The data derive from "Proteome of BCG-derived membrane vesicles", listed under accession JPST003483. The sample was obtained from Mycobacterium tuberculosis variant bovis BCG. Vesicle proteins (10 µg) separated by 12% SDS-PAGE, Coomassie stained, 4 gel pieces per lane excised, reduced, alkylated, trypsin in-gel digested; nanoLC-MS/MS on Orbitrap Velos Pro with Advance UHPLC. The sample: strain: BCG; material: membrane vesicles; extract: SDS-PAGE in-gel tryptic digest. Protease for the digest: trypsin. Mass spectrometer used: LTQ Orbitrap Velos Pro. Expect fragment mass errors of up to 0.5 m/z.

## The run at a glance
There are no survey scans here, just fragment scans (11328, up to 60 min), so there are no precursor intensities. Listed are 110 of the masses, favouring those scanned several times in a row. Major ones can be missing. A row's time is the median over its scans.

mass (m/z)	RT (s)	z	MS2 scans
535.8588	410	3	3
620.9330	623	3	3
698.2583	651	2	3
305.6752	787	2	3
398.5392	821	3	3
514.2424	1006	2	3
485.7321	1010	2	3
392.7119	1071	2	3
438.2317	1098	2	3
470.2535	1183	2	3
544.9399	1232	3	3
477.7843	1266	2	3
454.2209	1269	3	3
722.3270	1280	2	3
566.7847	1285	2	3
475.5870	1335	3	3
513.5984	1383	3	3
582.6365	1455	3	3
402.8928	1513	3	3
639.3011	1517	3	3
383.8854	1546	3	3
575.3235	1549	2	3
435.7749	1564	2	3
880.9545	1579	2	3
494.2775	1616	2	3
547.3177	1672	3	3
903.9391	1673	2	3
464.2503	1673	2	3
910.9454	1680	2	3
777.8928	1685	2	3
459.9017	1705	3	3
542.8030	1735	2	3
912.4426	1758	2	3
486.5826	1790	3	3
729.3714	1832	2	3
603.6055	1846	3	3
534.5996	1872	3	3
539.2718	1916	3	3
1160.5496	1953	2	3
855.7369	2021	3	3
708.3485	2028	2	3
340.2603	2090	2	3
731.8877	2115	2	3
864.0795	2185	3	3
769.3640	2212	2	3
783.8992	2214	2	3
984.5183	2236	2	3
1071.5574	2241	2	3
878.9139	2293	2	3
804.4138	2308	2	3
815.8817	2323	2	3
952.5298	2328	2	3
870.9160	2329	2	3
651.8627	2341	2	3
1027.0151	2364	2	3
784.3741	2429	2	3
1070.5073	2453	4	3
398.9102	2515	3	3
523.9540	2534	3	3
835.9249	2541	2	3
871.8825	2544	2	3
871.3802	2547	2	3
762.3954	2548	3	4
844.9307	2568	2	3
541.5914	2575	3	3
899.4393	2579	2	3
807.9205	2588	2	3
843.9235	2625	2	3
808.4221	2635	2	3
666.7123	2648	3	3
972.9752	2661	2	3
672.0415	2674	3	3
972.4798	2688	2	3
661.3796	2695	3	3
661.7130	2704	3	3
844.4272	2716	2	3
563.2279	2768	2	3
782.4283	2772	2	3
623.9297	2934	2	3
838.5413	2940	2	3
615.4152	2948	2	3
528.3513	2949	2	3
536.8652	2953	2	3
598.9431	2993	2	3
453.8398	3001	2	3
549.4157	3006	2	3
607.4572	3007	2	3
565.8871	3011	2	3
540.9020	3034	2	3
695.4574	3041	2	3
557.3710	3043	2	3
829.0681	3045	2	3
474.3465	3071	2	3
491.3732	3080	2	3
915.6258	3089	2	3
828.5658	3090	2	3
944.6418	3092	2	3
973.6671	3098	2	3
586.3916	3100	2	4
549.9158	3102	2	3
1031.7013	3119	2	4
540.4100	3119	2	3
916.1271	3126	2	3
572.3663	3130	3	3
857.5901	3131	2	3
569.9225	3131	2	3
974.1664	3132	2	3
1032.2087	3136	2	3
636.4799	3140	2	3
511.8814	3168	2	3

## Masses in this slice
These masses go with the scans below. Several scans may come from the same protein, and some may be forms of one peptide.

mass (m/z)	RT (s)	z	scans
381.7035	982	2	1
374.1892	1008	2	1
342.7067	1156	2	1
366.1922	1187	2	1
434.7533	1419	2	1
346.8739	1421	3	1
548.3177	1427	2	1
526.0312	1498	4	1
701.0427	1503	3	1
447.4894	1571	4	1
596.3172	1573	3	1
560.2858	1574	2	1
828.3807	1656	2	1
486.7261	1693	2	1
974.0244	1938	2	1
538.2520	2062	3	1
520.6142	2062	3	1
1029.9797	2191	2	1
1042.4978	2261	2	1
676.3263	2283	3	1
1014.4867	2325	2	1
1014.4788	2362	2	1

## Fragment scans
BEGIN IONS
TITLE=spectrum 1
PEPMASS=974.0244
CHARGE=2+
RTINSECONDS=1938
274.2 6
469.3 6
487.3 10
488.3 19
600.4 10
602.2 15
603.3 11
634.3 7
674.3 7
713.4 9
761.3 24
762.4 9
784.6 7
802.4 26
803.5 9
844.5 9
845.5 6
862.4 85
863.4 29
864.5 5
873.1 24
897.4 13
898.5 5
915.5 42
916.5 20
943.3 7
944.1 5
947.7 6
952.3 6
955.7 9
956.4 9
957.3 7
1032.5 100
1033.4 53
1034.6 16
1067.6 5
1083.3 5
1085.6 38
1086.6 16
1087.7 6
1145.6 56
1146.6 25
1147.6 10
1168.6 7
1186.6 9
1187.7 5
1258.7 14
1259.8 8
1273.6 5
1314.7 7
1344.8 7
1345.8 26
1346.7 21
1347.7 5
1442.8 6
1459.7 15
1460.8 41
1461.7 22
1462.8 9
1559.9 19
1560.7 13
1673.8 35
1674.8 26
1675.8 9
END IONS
Matches:
1) TTGKVDSLLGITSADVDVR (prob. 99%)
Identified fragments: 274.2 -> y2, 469.3 -> b5-H2O, 487.3 -> b5, 488.3 -> y4, 602.2 -> b6, 603.3 -> y5, 674.3 -> y6, 761.3 -> y7, 762.4 -> y7 iso1, 784.6 -> b8-H2O, 802.4 -> b8, 803.5 -> b8 iso1, 844.5 -> y16²⁺, 862.4 -> y8, 863.4 -> y8 iso1, 873.1 -> y17²⁺, 897.4 -> b9-H2O, 915.5 -> b9, 916.5 -> b9 iso1, 1032.5 -> y10, 1033.4 -> y10 iso1, 1067.6 -> b11-H2O, 1085.6 -> b11, 1086.6 -> b11 iso1, 1145.6 -> y11, 1146.6 -> y11 iso1, 1168.6 -> b12-H2O, 1186.6 -> b12, 1187.7 -> b12 iso1, 1258.7 -> y12, 1259.8 -> y12 iso1, 1273.6 -> b13, 1344.8 -> b14, 1345.8 -> y13, 1346.7 -> y13 iso1, 1459.7 -> b15, 1460.8 -> y14, 1461.7 -> y14 iso1, 1559.9 -> y15, 1560.7 -> y15 iso1, 1673.8 -> b17, 1674.8 -> b17 iso1

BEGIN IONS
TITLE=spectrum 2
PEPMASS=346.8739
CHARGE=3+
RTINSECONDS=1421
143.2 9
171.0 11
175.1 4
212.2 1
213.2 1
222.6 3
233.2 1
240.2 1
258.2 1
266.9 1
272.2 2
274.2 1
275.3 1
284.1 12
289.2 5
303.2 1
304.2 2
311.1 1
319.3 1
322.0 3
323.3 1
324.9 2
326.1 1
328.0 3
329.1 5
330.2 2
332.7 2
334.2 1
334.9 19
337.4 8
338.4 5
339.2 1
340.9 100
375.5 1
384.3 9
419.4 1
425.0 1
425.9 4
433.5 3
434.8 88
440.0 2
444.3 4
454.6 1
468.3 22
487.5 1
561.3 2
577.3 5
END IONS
Matches:
1) GLTSVHVAVR (prob. 99%)
Identified fragments: 143.2 -> a2, 171.0 -> b2, 175.1 -> y1, 272.2 -> b3, 384.3 -> y7²⁺, 434.8 -> y8²⁺, 444.3 -> y4, 577.3 -> b6-H2O

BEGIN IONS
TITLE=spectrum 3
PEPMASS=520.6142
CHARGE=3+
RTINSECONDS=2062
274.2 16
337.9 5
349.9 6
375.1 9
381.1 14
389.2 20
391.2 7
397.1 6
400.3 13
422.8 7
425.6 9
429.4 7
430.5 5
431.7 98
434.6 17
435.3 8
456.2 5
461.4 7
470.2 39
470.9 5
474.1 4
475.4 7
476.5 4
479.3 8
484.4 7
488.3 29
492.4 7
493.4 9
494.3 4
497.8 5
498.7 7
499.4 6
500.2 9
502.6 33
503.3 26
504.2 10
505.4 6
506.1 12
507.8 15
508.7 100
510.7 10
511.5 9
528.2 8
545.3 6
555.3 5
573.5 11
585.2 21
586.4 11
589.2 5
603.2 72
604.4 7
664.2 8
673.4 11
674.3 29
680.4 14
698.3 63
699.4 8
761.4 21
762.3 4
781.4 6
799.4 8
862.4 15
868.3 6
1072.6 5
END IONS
Compared with scan 1, the neutral mass is about 387.21 Da lighter. Recurring here: that scan's y2, y4, y5, y6, y7 and y8. Shifted by that mass: scan 1's b9 to 528.2 (b5 here), b11 to 698.3 (b7 here), b12 to 799.4 (b8 here), b15 to 1072.6 (b11 here).
Matches:
1) VDSLLGITSADVDVR (prob. 99%)
Identified fragments: 274.2 -> y2, 349.9 -> b7²⁺, 381.1 -> y7²⁺, 389.2 -> y3, 391.2 -> b8-H2O²⁺, 397.1 -> b4-H2O, 400.3 -> b8²⁺, 431.7 -> y8²⁺, 470.2 -> b10-H2O²⁺ or y4-H2O, 488.3 -> y4, 507.8 -> y10-H2O²⁺, 528.2 -> b5, 573.5 -> y11²⁺, 585.2 -> b6 or y5-H2O, 603.2 -> y5, 604.4 -> y5 iso1, 673.4 -> y13²⁺, 674.3 -> y6, 698.3 -> b7, 699.4 -> b7 iso1, 761.4 -> y7, 762.3 -> y7 iso1, 781.4 -> b8-H2O, 799.4 -> b8, 862.4 -> y8, 1072.6 -> b11

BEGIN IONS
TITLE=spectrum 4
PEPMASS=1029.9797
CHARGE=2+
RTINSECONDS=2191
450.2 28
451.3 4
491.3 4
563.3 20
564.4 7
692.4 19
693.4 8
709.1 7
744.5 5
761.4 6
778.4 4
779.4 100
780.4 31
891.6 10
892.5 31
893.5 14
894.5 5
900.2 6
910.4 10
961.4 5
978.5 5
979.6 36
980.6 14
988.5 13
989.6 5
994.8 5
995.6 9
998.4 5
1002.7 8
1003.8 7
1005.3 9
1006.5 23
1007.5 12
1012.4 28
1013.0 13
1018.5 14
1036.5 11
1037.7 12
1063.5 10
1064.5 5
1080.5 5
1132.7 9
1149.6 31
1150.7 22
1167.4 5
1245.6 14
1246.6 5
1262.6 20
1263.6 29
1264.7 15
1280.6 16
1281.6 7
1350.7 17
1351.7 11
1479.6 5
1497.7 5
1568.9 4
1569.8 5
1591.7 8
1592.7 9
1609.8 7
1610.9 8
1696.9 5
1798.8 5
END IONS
Matches:
1) LFDDW[+31.9898]SNLGSISELSTSR (prob. 90%)
Identified fragments: 450.2 -> y4, 451.3 -> y4 iso1, 491.3 -> b4, 563.3 -> y5, 564.4 -> y5 iso1, 692.4 -> y6, 693.4 -> y6 iso1, 761.4 -> y7-H2O, 778.4 -> b6-H2O, 779.4 -> y7, 780.4 -> y7 iso1, 892.5 -> y8, 893.5 -> y8 iso1, 900.2 -> y16²⁺, 910.4 -> b7, 961.4 -> y9-H2O, 979.6 -> y9, 980.6 -> y9 iso1, 995.6 -> a8, 1005.3 -> b8-H2O, 1006.5 -> b8-NH3, 1007.5 -> b8-NH3 iso1, 1018.5 -> y10-H2O, 1036.5 -> y10, 1063.5 -> b9-NH3, 1064.5 -> b9-NH3 iso1, 1080.5 -> b9, 1149.6 -> y11, 1150.7 -> y11 iso1, 1167.4 -> b10, 1245.6 -> y12-H2O, 1262.6 -> b11-H2O, 1263.6 -> y12, 1264.7 -> y12 iso1, 1280.6 -> b11, 1281.6 -> b11 iso1, 1350.7 -> y13, 1351.7 -> y13 iso1, 1479.6 -> b13-NH3, 1568.9 -> y14, 1569.8 -> y14 iso1, 1591.7 -> b14-H2O, 1592.7 -> b14-NH3, 1609.8 -> b14, 1610.9 -> b14 iso1, 1696.9 -> b15, 1798.8 -> y16

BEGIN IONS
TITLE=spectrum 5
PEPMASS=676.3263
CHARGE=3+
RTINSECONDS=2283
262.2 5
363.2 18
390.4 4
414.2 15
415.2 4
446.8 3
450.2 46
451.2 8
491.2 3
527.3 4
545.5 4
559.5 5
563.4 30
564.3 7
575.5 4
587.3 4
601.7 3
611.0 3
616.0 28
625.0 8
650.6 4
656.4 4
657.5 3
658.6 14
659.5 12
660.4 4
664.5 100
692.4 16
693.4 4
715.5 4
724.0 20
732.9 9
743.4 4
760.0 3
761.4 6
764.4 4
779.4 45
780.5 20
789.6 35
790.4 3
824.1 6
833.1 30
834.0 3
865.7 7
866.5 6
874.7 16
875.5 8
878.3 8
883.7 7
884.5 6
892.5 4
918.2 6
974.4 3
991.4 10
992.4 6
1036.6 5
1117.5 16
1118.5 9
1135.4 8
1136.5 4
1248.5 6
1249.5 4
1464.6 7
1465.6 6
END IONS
Compared with scan 4, the neutral mass is about 31.99 Da lighter. Shared peaks include that scan's b4, y4, y5, y6, y7, y8 and y10. Moved by the same mass: scan 4's b7 to 878.3, b10 to 1135.4, b11 to 1248.5.
Matches:
1) LFDDWSNLGSISELSTSR (prob. 99%)
Identified fragments: 262.2 -> y2, 363.2 -> y3, 446.8 -> y8²⁺, 450.2 -> y4, 451.2 -> y4 iso1, 491.2 -> b4, 563.4 -> y5, 564.3 -> y5 iso1, 575.5 -> y11²⁺, 616.0 -> b11-H2O²⁺, 625.0 -> b11²⁺, 692.4 -> y6, 693.4 -> y6 iso1, 724.0 -> b13-H2O²⁺, 732.9 -> b13²⁺, 761.4 -> y7-H2O, 764.4 -> b6, 779.4 -> y7, 780.5 -> y7 iso1, 789.6 -> b14²⁺, 833.1 -> b15²⁺, 878.3 -> b7, 892.5 -> y8, 974.4 -> b8-NH3, 991.4 -> b8, 992.4 -> b8 iso1, 1036.6 -> y10, 1117.5 -> b10-H2O, 1118.5 -> b10-H2O iso1, 1135.4 -> b10, 1136.5 -> b10 iso1, 1248.5 -> b11, 1249.5 -> b11 iso1, 1464.6 -> b13, 1465.6 -> b13 iso1

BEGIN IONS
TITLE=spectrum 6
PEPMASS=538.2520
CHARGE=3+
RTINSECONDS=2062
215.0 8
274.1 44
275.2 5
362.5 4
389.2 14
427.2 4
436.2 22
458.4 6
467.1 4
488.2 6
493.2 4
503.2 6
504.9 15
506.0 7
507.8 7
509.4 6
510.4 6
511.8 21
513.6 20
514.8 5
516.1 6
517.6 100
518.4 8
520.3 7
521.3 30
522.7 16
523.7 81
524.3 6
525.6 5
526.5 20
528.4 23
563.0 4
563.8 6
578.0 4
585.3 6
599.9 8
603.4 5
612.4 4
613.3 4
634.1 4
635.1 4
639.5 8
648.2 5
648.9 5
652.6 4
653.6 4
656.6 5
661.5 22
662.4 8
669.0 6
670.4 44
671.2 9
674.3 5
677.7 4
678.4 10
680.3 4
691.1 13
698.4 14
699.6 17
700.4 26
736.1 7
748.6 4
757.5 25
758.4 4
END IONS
Matches: unidentified

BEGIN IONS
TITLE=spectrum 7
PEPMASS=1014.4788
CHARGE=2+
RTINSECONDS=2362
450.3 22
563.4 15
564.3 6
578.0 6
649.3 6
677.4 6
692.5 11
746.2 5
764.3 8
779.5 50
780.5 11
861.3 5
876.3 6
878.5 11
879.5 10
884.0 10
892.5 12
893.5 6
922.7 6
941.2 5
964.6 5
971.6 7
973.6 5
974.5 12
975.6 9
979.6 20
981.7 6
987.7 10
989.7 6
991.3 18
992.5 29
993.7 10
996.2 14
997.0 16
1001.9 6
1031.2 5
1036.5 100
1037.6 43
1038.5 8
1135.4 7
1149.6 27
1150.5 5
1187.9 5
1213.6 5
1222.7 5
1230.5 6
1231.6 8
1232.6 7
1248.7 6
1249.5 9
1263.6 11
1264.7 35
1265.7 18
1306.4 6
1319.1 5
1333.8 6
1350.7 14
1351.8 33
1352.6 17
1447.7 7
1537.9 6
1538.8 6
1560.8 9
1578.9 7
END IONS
Relative to scan 5, this peptide measures about 0.99 Da heavier. Recurring here: scan 5's b6, y4, y5, y6, y7, y8 and y10.
Matches:
1) LFDDWSN[+0.9840]LGSISELSTSR (prob. 98%)
Identified fragments: 450.3 -> y4, 563.4 -> y5, 564.3 -> y5 iso1, 649.3 -> a5, 677.4 -> b5, 692.5 -> y6, 746.2 -> b6-H2O, 764.3 -> b6, 779.5 -> y7, 780.5 -> y7 iso1, 861.3 -> b7-H2O, 892.5 -> y8, 893.5 -> y8 iso1, 964.6 -> a8, 974.5 -> b8-H2O, 979.6 -> y9, 992.5 -> b8, 1036.5 -> y10, 1037.6 -> y10 iso1, 1149.6 -> y11, 1150.5 -> y11 iso1, 1231.6 -> b11-H2O, 1264.7 -> y12, 1265.7 -> y12 iso1, 1333.8 -> y13-H2O, 1351.8 -> y13, 1352.6 -> y13 iso1, 1447.7 -> b13-H2O, 1537.9 -> y14, 1538.8 -> y14 iso1, 1560.8 -> b14-H2O, 1578.9 -> b14

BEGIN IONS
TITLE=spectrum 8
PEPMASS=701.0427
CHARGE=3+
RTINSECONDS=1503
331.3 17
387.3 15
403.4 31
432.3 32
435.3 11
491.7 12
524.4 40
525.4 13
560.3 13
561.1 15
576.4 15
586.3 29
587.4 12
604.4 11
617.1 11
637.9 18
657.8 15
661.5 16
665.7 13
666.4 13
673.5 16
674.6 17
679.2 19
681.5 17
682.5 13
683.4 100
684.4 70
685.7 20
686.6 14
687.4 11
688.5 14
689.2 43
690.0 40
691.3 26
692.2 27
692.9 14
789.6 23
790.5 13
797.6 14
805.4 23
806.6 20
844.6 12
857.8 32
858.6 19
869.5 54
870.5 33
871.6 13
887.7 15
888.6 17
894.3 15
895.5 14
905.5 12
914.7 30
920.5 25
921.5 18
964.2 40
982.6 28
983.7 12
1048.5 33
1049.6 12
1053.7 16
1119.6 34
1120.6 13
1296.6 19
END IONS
Matches:
1) SARPATVWIAQDGSHHLVR (prob. 99%)
Identified fragments: 331.3 -> y5²⁺, 387.3 -> y3, 403.4 -> y7²⁺, 435.3 -> b8²⁺, 491.7 -> b9²⁺, 524.4 -> y4, 525.4 -> y4 iso1, 560.3 -> y10²⁺, 617.1 -> y11²⁺, 661.5 -> y5, 683.4 -> b7, 789.6 -> b15²⁺, 805.4 -> y7, 857.8 -> b16²⁺, 869.5 -> b8, 870.5 -> b8 iso1, 894.3 -> y16²⁺, 905.5 -> b17-H2O²⁺, 914.7 -> b17²⁺, 920.5 -> y8, 921.5 -> y8 iso1, 964.2 -> b18²⁺, 982.6 -> b9, 983.7 -> b9 iso1, 1048.5 -> y9, 1049.6 -> y9 iso1, 1053.7 -> b10, 1119.6 -> y10, 1120.6 -> y10 iso1, 1296.6 -> b12

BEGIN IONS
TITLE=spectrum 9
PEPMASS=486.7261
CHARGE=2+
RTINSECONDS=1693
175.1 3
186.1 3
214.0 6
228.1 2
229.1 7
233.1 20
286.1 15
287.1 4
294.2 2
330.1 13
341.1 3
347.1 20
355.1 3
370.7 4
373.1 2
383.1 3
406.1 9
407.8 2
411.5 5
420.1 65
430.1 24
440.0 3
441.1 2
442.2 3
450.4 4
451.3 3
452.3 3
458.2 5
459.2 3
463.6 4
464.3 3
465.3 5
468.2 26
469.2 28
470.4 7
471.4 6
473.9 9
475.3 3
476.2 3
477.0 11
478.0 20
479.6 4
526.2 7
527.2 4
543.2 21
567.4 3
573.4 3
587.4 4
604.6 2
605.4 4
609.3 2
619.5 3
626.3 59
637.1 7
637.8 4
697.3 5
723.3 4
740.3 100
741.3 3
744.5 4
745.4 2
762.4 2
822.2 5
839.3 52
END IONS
Matches:
1) WNEPVNVD (prob. 98%)
Identified fragments: 233.1 -> y2, 330.1 -> y3-NH3, 347.1 -> y3, 430.1 -> b3, 478.0 -> prec-H2O²⁺, 526.2 -> y5-NH3, 543.2 -> y5, 609.3 -> b5-NH3, 626.3 -> b5, 723.3 -> b6-NH3, 740.3 -> b6, 741.3 -> b6 iso1, 822.2 -> b7-NH3, 839.3 -> b7

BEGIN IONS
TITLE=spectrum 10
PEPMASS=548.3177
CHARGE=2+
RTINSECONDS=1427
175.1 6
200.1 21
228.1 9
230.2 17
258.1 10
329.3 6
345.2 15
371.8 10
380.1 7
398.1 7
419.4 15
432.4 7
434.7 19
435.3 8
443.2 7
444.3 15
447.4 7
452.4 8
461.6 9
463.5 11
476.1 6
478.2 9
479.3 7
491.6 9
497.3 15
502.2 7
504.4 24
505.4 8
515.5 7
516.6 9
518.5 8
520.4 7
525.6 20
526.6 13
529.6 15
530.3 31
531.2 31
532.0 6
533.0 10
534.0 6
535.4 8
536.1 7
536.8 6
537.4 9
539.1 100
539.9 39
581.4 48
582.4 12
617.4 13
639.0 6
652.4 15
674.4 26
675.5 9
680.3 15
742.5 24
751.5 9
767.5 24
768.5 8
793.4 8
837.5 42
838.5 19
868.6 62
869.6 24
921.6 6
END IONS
Against scan 2, this peptide measures about 57.02 Da heavier. Recurring here: scan 2's y1 and y4. Shifted by that mass: that scan's b2 to 228.1, b3 to 329.3.
Matches:
1) [+57.0215]-GLTSVHVAVR (prob. 80%)
Identified fragments: 175.1 -> y1, 200.1 -> a2, 228.1 -> b2, 329.3 -> b3, 345.2 -> y3, 398.1 -> b4-H2O, 444.3 -> y4, 491.6 -> y9²⁺, 497.3 -> b5-H2O, 539.1 -> prec-H2O²⁺, 581.4 -> y5, 582.4 -> y5 iso1, 652.4 -> b6, 751.5 -> b7, 767.5 -> y7, 768.5 -> y7 iso1, 868.6 -> y8, 869.6 -> y8 iso1, 921.6 -> b9

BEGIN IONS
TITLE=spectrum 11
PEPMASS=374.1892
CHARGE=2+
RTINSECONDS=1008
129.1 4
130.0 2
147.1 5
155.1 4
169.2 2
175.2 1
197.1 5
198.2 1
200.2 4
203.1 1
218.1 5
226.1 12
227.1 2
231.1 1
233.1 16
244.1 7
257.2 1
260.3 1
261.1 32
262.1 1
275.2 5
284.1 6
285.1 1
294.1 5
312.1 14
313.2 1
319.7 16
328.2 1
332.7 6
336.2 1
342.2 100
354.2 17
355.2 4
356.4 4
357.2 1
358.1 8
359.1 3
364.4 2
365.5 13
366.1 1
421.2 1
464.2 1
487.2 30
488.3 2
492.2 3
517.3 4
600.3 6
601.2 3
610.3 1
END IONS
Matches:
1) M[+15.9949]LDPGAK (prob. 98%)
Identified fragments: 129.1 -> y1-H2O, 147.1 -> y1, 200.2 -> y2-H2O, 218.1 -> y2, 233.1 -> a2, 261.1 -> b2, 275.2 -> y3, 354.2 -> y4-H2O, 358.1 -> b3-H2O, 365.5 -> prec-H2O²⁺, 487.2 -> y5, 488.3 -> y5 iso1, 600.3 -> y6, 601.2 -> b6

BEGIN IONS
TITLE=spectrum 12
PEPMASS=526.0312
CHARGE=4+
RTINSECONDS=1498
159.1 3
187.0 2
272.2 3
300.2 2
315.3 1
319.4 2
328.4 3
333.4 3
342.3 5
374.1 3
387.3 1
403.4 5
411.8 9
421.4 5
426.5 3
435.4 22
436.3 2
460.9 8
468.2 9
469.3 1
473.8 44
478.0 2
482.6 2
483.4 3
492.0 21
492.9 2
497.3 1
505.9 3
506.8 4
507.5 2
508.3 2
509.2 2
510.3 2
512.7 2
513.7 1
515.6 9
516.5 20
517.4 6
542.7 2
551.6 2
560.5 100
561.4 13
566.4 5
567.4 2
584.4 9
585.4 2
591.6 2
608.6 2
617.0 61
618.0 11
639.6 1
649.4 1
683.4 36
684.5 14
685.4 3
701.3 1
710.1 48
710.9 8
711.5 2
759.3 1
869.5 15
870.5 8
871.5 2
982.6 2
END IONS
Same neutral mass as scan 8, in a different charge state and at about the same time. Shared peaks include scan 8's b7, b8, b8²⁺, b9²⁺, y7²⁺, y10²⁺ and y11²⁺.
Matches:
1) SARPATVWIAQDGSHHLVR (prob. 99%)
Identified fragments: 342.3 -> b7²⁺, 374.1 -> y10³⁺, 403.4 -> y7²⁺, 411.8 -> y11³⁺, 435.4 -> b8²⁺, 460.9 -> y8²⁺, 473.8 -> y12³⁺, 483.4 -> b5, 492.0 -> b9²⁺, 506.8 -> y13³⁺, 560.5 -> y10²⁺, 566.4 -> b6-H2O, 567.4 -> b6-H2O iso1, 584.4 -> b6, 585.4 -> b6 iso1, 617.0 -> y11²⁺, 683.4 -> b7, 684.5 -> b7 iso1, 710.1 -> y12²⁺, 869.5 -> b8, 870.5 -> b8 iso1

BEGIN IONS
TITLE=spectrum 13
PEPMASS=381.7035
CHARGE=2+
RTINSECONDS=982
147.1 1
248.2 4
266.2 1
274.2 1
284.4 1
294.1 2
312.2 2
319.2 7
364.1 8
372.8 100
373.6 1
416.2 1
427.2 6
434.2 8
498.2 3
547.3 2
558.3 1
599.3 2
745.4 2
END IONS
Matches:
1) QSLDATK (prob. 99%)
Identified fragments: 147.1 -> y1, 248.2 -> y2, 312.2 -> b3-NH3, 319.2 -> y3, 372.8 -> prec-H2O²⁺, 427.2 -> b4-NH3, 434.2 -> y4, 498.2 -> b5-NH3, 547.3 -> y5, 599.3 -> b6-NH3

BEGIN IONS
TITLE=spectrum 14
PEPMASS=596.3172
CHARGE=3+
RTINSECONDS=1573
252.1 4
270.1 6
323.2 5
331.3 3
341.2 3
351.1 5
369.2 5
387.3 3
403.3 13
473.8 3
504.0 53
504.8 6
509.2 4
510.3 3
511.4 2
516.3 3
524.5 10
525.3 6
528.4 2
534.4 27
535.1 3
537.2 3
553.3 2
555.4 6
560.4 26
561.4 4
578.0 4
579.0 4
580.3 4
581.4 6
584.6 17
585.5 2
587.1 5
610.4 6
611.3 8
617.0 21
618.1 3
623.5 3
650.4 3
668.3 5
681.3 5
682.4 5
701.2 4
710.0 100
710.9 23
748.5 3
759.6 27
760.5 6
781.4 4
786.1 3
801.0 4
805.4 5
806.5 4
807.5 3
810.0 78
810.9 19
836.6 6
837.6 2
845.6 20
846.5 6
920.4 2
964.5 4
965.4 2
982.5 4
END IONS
Compared with scan 12, the neutral mass is about 314.17 Da lighter. The peaks in common include scan 12's y7²⁺, y10²⁺, y11²⁺ and y12²⁺. Moved by the same mass: that scan's b6 to 270.1 (b3 here), b8 to 555.4 (b5 here).
Matches:
1) PATVWIAQDGSHHLVR (prob. 99%)
Identified fragments: 270.1 -> b3, 387.3 -> y3, 403.3 -> y7²⁺, 524.5 -> y4, 534.4 -> y14-H2O³⁺, 555.4 -> b5, 560.4 -> y10²⁺, 617.0 -> y11²⁺, 650.4 -> b6-H2O, 668.3 -> b6, 710.0 -> y12²⁺, 748.5 -> y6, 759.6 -> y13²⁺, 805.4 -> y7, 810.0 -> y14²⁺, 845.6 -> y15²⁺, 920.4 -> y8, 982.5 -> b9

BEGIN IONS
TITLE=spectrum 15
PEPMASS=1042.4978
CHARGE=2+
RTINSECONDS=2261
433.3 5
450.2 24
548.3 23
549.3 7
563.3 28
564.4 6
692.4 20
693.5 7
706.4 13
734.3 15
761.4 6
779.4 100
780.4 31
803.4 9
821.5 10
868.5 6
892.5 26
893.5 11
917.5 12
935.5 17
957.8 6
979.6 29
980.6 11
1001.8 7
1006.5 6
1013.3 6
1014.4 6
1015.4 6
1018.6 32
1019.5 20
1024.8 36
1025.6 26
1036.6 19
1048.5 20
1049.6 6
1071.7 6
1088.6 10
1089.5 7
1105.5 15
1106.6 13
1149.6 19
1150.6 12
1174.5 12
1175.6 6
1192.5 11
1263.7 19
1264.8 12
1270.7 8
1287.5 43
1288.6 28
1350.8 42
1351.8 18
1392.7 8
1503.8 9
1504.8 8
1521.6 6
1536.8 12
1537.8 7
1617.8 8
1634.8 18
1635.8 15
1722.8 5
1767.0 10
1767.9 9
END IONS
Compared with scan 5, this peptide measures about 57.02 Da heavier. Recurring here: scan 5's y4, y5, y6, y7, y8 and y10. Shifted by that mass: that scan's b4 to 548.3, b6 to 821.5, b7 to 935.5, b8 to 1048.5, b10 to 1192.5.
Matches:
1) [+57.0215]-LFDDWSNLGSISELSTSR (prob. 90%)
Identified fragments: 450.2 -> y4, 548.3 -> b4, 549.3 -> b4 iso1, 563.3 -> y5, 564.4 -> y5 iso1, 692.4 -> y6, 693.5 -> y6 iso1, 706.4 -> a5, 734.3 -> b5, 761.4 -> y7-H2O, 779.4 -> y7, 780.4 -> y7 iso1, 803.4 -> b6-H2O, 821.5 -> b6, 892.5 -> y8, 893.5 -> y8 iso1, 917.5 -> b7-H2O, 935.5 -> b7, 957.8 -> y17²⁺, 979.6 -> y9, 980.6 -> y9 iso1, 1018.6 -> y10-H2O, 1036.6 -> y10, 1048.5 -> b8, 1049.6 -> b8 iso1, 1088.6 -> b9-NH3, 1089.5 -> b9-NH3 iso1, 1105.5 -> b9, 1106.6 -> b9 iso1, 1149.6 -> y11, 1150.6 -> y11 iso1, 1174.5 -> b10-H2O, 1192.5 -> b10, 1263.7 -> y12, 1264.8 -> y12 iso1, 1350.8 -> y13, 1351.8 -> y13 iso1, 1392.7 -> b12, 1503.8 -> b13-H2O, 1504.8 -> b13-H2O iso1, 1521.6 -> b13, 1536.8 -> y14, 1537.8 -> y14 iso1, 1617.8 -> b14-NH3, 1634.8 -> b14, 1635.8 -> b14 iso1, 1767.0 -> y16, 1767.9 -> y16 iso1

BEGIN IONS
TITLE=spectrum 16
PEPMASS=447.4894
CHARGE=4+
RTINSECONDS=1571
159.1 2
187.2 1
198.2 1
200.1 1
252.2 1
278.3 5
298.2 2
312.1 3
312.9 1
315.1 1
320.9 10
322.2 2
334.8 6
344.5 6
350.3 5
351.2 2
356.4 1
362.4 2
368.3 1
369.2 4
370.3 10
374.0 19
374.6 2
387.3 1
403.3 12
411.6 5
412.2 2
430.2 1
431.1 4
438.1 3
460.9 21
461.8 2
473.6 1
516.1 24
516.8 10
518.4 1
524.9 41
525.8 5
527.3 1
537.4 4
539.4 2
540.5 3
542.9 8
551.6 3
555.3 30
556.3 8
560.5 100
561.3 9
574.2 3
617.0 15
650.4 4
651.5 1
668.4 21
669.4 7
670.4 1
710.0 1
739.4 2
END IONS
The same neutral mass as scan 14, at another charge and at about the same time. Recurring here: that scan's b5, b6, y7²⁺, y10²⁺ and y11²⁺.
Matches:
1) PATVWIAQDGSHHLVR (prob. 99%)
Identified fragments: 370.3 -> y3-NH3 or b7²⁺, 374.0 -> y10³⁺, 403.3 -> y7²⁺, 460.9 -> y8²⁺, 516.1 -> y9-H2O²⁺ or y9-NH3²⁺, 524.9 -> y9²⁺, 537.4 -> b5-H2O, 555.3 -> b5, 556.3 -> b5 iso1, 560.5 -> y10²⁺, 617.0 -> y11²⁺, 650.4 -> b6-H2O, 651.5 -> b6-H2O iso1, 668.4 -> b6, 669.4 -> b6 iso1, 739.4 -> b7

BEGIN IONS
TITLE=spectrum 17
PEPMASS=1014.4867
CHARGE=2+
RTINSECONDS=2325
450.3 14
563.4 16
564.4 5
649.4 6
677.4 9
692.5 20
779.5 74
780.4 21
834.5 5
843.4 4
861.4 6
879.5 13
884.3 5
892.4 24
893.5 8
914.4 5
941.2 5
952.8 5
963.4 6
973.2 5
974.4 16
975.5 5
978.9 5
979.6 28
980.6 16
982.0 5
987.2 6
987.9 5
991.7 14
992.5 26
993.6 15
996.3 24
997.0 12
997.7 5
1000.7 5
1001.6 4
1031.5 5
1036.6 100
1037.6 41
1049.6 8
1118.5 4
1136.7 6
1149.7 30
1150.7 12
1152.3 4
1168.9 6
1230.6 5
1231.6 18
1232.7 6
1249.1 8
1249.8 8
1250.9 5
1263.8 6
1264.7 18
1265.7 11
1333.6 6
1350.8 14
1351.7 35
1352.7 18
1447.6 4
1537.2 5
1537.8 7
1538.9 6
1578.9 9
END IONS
The same precursor as scan 7. The peaks in common include scan 7's y7, y8, y9, y10, y11, y12, y13 and y14.
Matches:
1) LFDDWSN[+0.9840]LGSISELSTSR (prob. 98%)
Identified fragments: 450.3 -> y4, 563.4 -> y5, 564.4 -> y5 iso1, 649.4 -> a5, 677.4 -> b5, 692.5 -> y6, 779.5 -> y7, 780.4 -> y7 iso1, 861.4 -> b7-H2O, 879.5 -> b7, 892.4 -> y8, 893.5 -> y8 iso1, 974.4 -> b8-H2O, 979.6 -> y9, 980.6 -> y9 iso1, 992.5 -> b8, 993.6 -> b8 iso1, 1031.5 -> b9-H2O, 1036.6 -> y10, 1037.6 -> y10 iso1, 1049.6 -> b9, 1118.5 -> b10-H2O, 1136.7 -> b10, 1149.7 -> y11, 1150.7 -> y11 iso1, 1231.6 -> b11-H2O, 1264.7 -> y12, 1265.7 -> y12 iso1, 1351.7 -> y13, 1352.7 -> y13 iso1, 1447.6 -> b13-H2O, 1537.8 -> y14, 1538.9 -> y14 iso1, 1578.9 -> b14

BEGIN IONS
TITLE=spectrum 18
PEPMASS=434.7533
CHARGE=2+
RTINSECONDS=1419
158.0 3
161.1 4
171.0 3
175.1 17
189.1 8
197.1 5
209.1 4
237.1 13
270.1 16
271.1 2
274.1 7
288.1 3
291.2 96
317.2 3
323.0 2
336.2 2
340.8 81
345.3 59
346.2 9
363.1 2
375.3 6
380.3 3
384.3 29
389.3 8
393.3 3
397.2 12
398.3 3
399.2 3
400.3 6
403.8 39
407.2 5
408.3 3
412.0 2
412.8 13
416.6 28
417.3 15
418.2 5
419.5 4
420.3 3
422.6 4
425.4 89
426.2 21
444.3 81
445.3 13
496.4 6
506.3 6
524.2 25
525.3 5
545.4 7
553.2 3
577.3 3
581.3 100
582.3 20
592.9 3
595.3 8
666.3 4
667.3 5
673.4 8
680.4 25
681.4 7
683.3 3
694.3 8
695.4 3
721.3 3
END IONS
Compared with scan 2, this peptide measures about 170.11 Da lighter. Recurring here: that scan's y1, y4 and y7²⁺.
Matches:
1) TSVHVAVR (prob. 99%)
Identified fragments: 158.0 -> y1-NH3, 161.1 -> a2, 171.0 -> b2-H2O, 175.1 -> y1, 189.1 -> b2, 270.1 -> b3-H2O, 274.1 -> y2, 288.1 -> b3, 291.2 -> y5²⁺, 340.8 -> y6²⁺, 345.3 -> y3, 384.3 -> y7²⁺, 397.2 -> a4, 407.2 -> b4-H2O, 425.4 -> prec-H2O²⁺, 444.3 -> y4, 445.3 -> y4 iso1, 506.3 -> b5-H2O, 524.2 -> b5, 525.3 -> b5 iso1, 577.3 -> b6-H2O, 581.3 -> y5, 582.3 -> y5 iso1, 595.3 -> b6, 666.3 -> a7, 680.4 -> y6, 681.4 -> y6 iso1, 694.3 -> b7, 695.4 -> b7 iso1

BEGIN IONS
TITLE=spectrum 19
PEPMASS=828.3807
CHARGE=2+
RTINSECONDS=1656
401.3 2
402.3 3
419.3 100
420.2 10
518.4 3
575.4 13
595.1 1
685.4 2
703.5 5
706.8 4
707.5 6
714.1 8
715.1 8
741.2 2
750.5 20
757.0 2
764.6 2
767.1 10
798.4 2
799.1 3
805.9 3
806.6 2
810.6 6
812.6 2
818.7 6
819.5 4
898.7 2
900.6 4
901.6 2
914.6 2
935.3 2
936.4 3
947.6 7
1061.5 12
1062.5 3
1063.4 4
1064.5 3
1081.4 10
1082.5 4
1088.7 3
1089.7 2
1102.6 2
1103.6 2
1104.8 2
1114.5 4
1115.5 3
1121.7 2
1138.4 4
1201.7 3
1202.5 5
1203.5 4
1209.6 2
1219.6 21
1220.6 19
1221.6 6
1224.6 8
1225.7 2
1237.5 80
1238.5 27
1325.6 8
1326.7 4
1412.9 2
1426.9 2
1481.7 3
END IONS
Matches:
1) GVC[+71.0371]TYNDEQGVPFR (prob. 75%)
Identified fragments: 401.3 -> y3-H2O, 402.3 -> y3-NH3, 419.3 -> y3, 420.2 -> y3 iso1, 518.4 -> y4, 575.4 -> y5, 685.4 -> y6-H2O, 703.5 -> y6, 750.5 -> y12²⁺, 819.5 -> prec-H2O²⁺, 935.3 -> b8-H2O, 936.4 -> b8-NH3, 947.6 -> y8, 1061.5 -> y9, 1062.5 -> y9 iso1, 1063.4 -> b9-H2O, 1081.4 -> b9, 1082.5 -> b9 iso1, 1138.4 -> b10, 1219.6 -> b11-H2O, 1224.6 -> y10, 1225.7 -> y10 iso1, 1237.5 -> b11, 1238.5 -> b11 iso1, 1325.6 -> y11, 1326.7 -> y11 iso1

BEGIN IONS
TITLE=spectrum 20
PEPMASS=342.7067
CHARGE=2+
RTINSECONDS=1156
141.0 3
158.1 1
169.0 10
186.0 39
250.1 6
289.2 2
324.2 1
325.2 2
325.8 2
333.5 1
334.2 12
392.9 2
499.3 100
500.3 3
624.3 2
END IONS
Matches:
1) ANPLAAK (prob. 90%)
Identified fragments: 169.0 -> b2-NH3, 186.0 -> b2, 250.1 -> y5²⁺, 289.2 -> y3, 499.3 -> y5, 500.3 -> y5 iso1

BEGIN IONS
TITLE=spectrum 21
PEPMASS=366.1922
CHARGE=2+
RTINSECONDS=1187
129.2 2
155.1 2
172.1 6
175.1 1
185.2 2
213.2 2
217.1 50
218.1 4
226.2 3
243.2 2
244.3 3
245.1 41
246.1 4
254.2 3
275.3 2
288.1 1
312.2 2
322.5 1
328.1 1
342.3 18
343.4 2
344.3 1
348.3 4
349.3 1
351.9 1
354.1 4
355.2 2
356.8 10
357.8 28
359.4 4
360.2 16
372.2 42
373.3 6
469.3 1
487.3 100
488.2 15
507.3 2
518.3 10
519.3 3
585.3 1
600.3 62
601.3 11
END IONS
Compared with scan 11, this peptide measures about 15.99 Da lighter. The peaks in common include that scan's y2, y5 and y6. Moved by the same mass: scan 11's b2 to 245.1.
Matches:
1) MLDPGAK (prob. 99%)
Identified fragments: 217.1 -> a2, 218.1 -> y2, 244.3 -> y5²⁺, 245.1 -> b2, 342.3 -> b3-H2O, 360.2 -> b3, 372.2 -> y4, 373.3 -> y4 iso1, 487.3 -> y5, 488.2 -> y5 iso1, 600.3 -> y6, 601.3 -> y6 iso1

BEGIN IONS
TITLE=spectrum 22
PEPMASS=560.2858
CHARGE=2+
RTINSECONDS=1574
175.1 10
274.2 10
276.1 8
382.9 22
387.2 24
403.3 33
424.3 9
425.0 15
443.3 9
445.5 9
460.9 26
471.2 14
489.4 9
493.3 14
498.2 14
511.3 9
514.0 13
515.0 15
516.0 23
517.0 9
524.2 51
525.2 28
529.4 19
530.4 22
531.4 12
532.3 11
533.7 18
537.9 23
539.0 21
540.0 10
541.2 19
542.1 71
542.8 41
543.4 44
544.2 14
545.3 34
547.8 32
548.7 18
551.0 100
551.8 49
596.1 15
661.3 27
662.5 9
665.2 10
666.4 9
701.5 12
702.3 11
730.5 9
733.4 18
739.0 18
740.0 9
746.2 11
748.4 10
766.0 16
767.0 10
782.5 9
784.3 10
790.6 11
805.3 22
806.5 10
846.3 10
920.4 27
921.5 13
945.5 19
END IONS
Against scan 14, the neutral mass is about 667.37 Da lighter. Recurring here: that scan's y3, y4, y6, y7, y7²⁺ and y8.
Matches:
1) AQDGSHHLVR (prob. 99%)
Identified fragments: 175.1 -> y1, 274.2 -> y2, 387.2 -> y3, 403.3 -> y7²⁺, 460.9 -> y8²⁺, 524.2 -> y4, 551.0 -> prec-H2O²⁺, 596.1 -> b6, 661.3 -> y5, 662.5 -> y5 iso1, 748.4 -> y6, 805.3 -> y7, 846.3 -> b8, 920.4 -> y8, 921.5 -> y8 iso1, 945.5 -> b9

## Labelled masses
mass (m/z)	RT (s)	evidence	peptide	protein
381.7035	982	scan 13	QSLDATK	lppX
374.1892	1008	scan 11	M[+15.9949]LDPGAK	lppX
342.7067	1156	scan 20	ANPLAAK	lppX
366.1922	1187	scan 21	MLDPGAK	lppX
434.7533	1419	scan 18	TSVHVAVR	lppX
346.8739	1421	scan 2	GLTSVHVAVR	lppX
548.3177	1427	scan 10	[+57.0215]-GLTSVHVAVR (uncertain)	lppX, if the peptide is right
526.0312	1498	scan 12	SARPATVWIAQDGSHHLVR	lppX
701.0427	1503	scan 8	SARPATVWIAQDGSHHLVR	lppX
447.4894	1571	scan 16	PATVWIAQDGSHHLVR	lppX
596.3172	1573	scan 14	PATVWIAQDGSHHLVR	lppX
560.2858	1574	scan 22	AQDGSHHLVR	lppX
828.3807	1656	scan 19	GVC[+71.0371]TYNDEQGVPFR (uncertain)	lppX, if the peptide is right
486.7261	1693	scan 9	WNEPVNVD	lppX
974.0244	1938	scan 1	TTGKVDSLLGITSADVDVR	lppX
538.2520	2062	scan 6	unknown	-
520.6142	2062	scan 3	VDSLLGITSADVDVR	lppX
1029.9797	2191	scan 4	LFDDW[+31.9898]SNLGSISELSTSR	lppX
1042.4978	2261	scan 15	[+57.0215]-LFDDWSNLGSISELSTSR	lppX
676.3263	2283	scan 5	LFDDWSNLGSISELSTSR	lppX
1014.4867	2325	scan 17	LFDDWSN[+0.9840]LGSISELSTSR	lppX
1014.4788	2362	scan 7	LFDDWSN[+0.9840]LGSISELSTSR	lppX

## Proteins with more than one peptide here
- Scans 1, 2, 3, 4, 5, 7, 8, 9, 11, 12, 13, 14, 15, 16, 17, 18, 20, 21 and 22: 12 peptides of Putative phthiocerol dimycocerosate transporter LppX (lppX, P9WK65). These scans cover residues 56-98, 122-139, 184-209 and 226-233 of its 233 residues. Scans 10 and 19 may belong here too.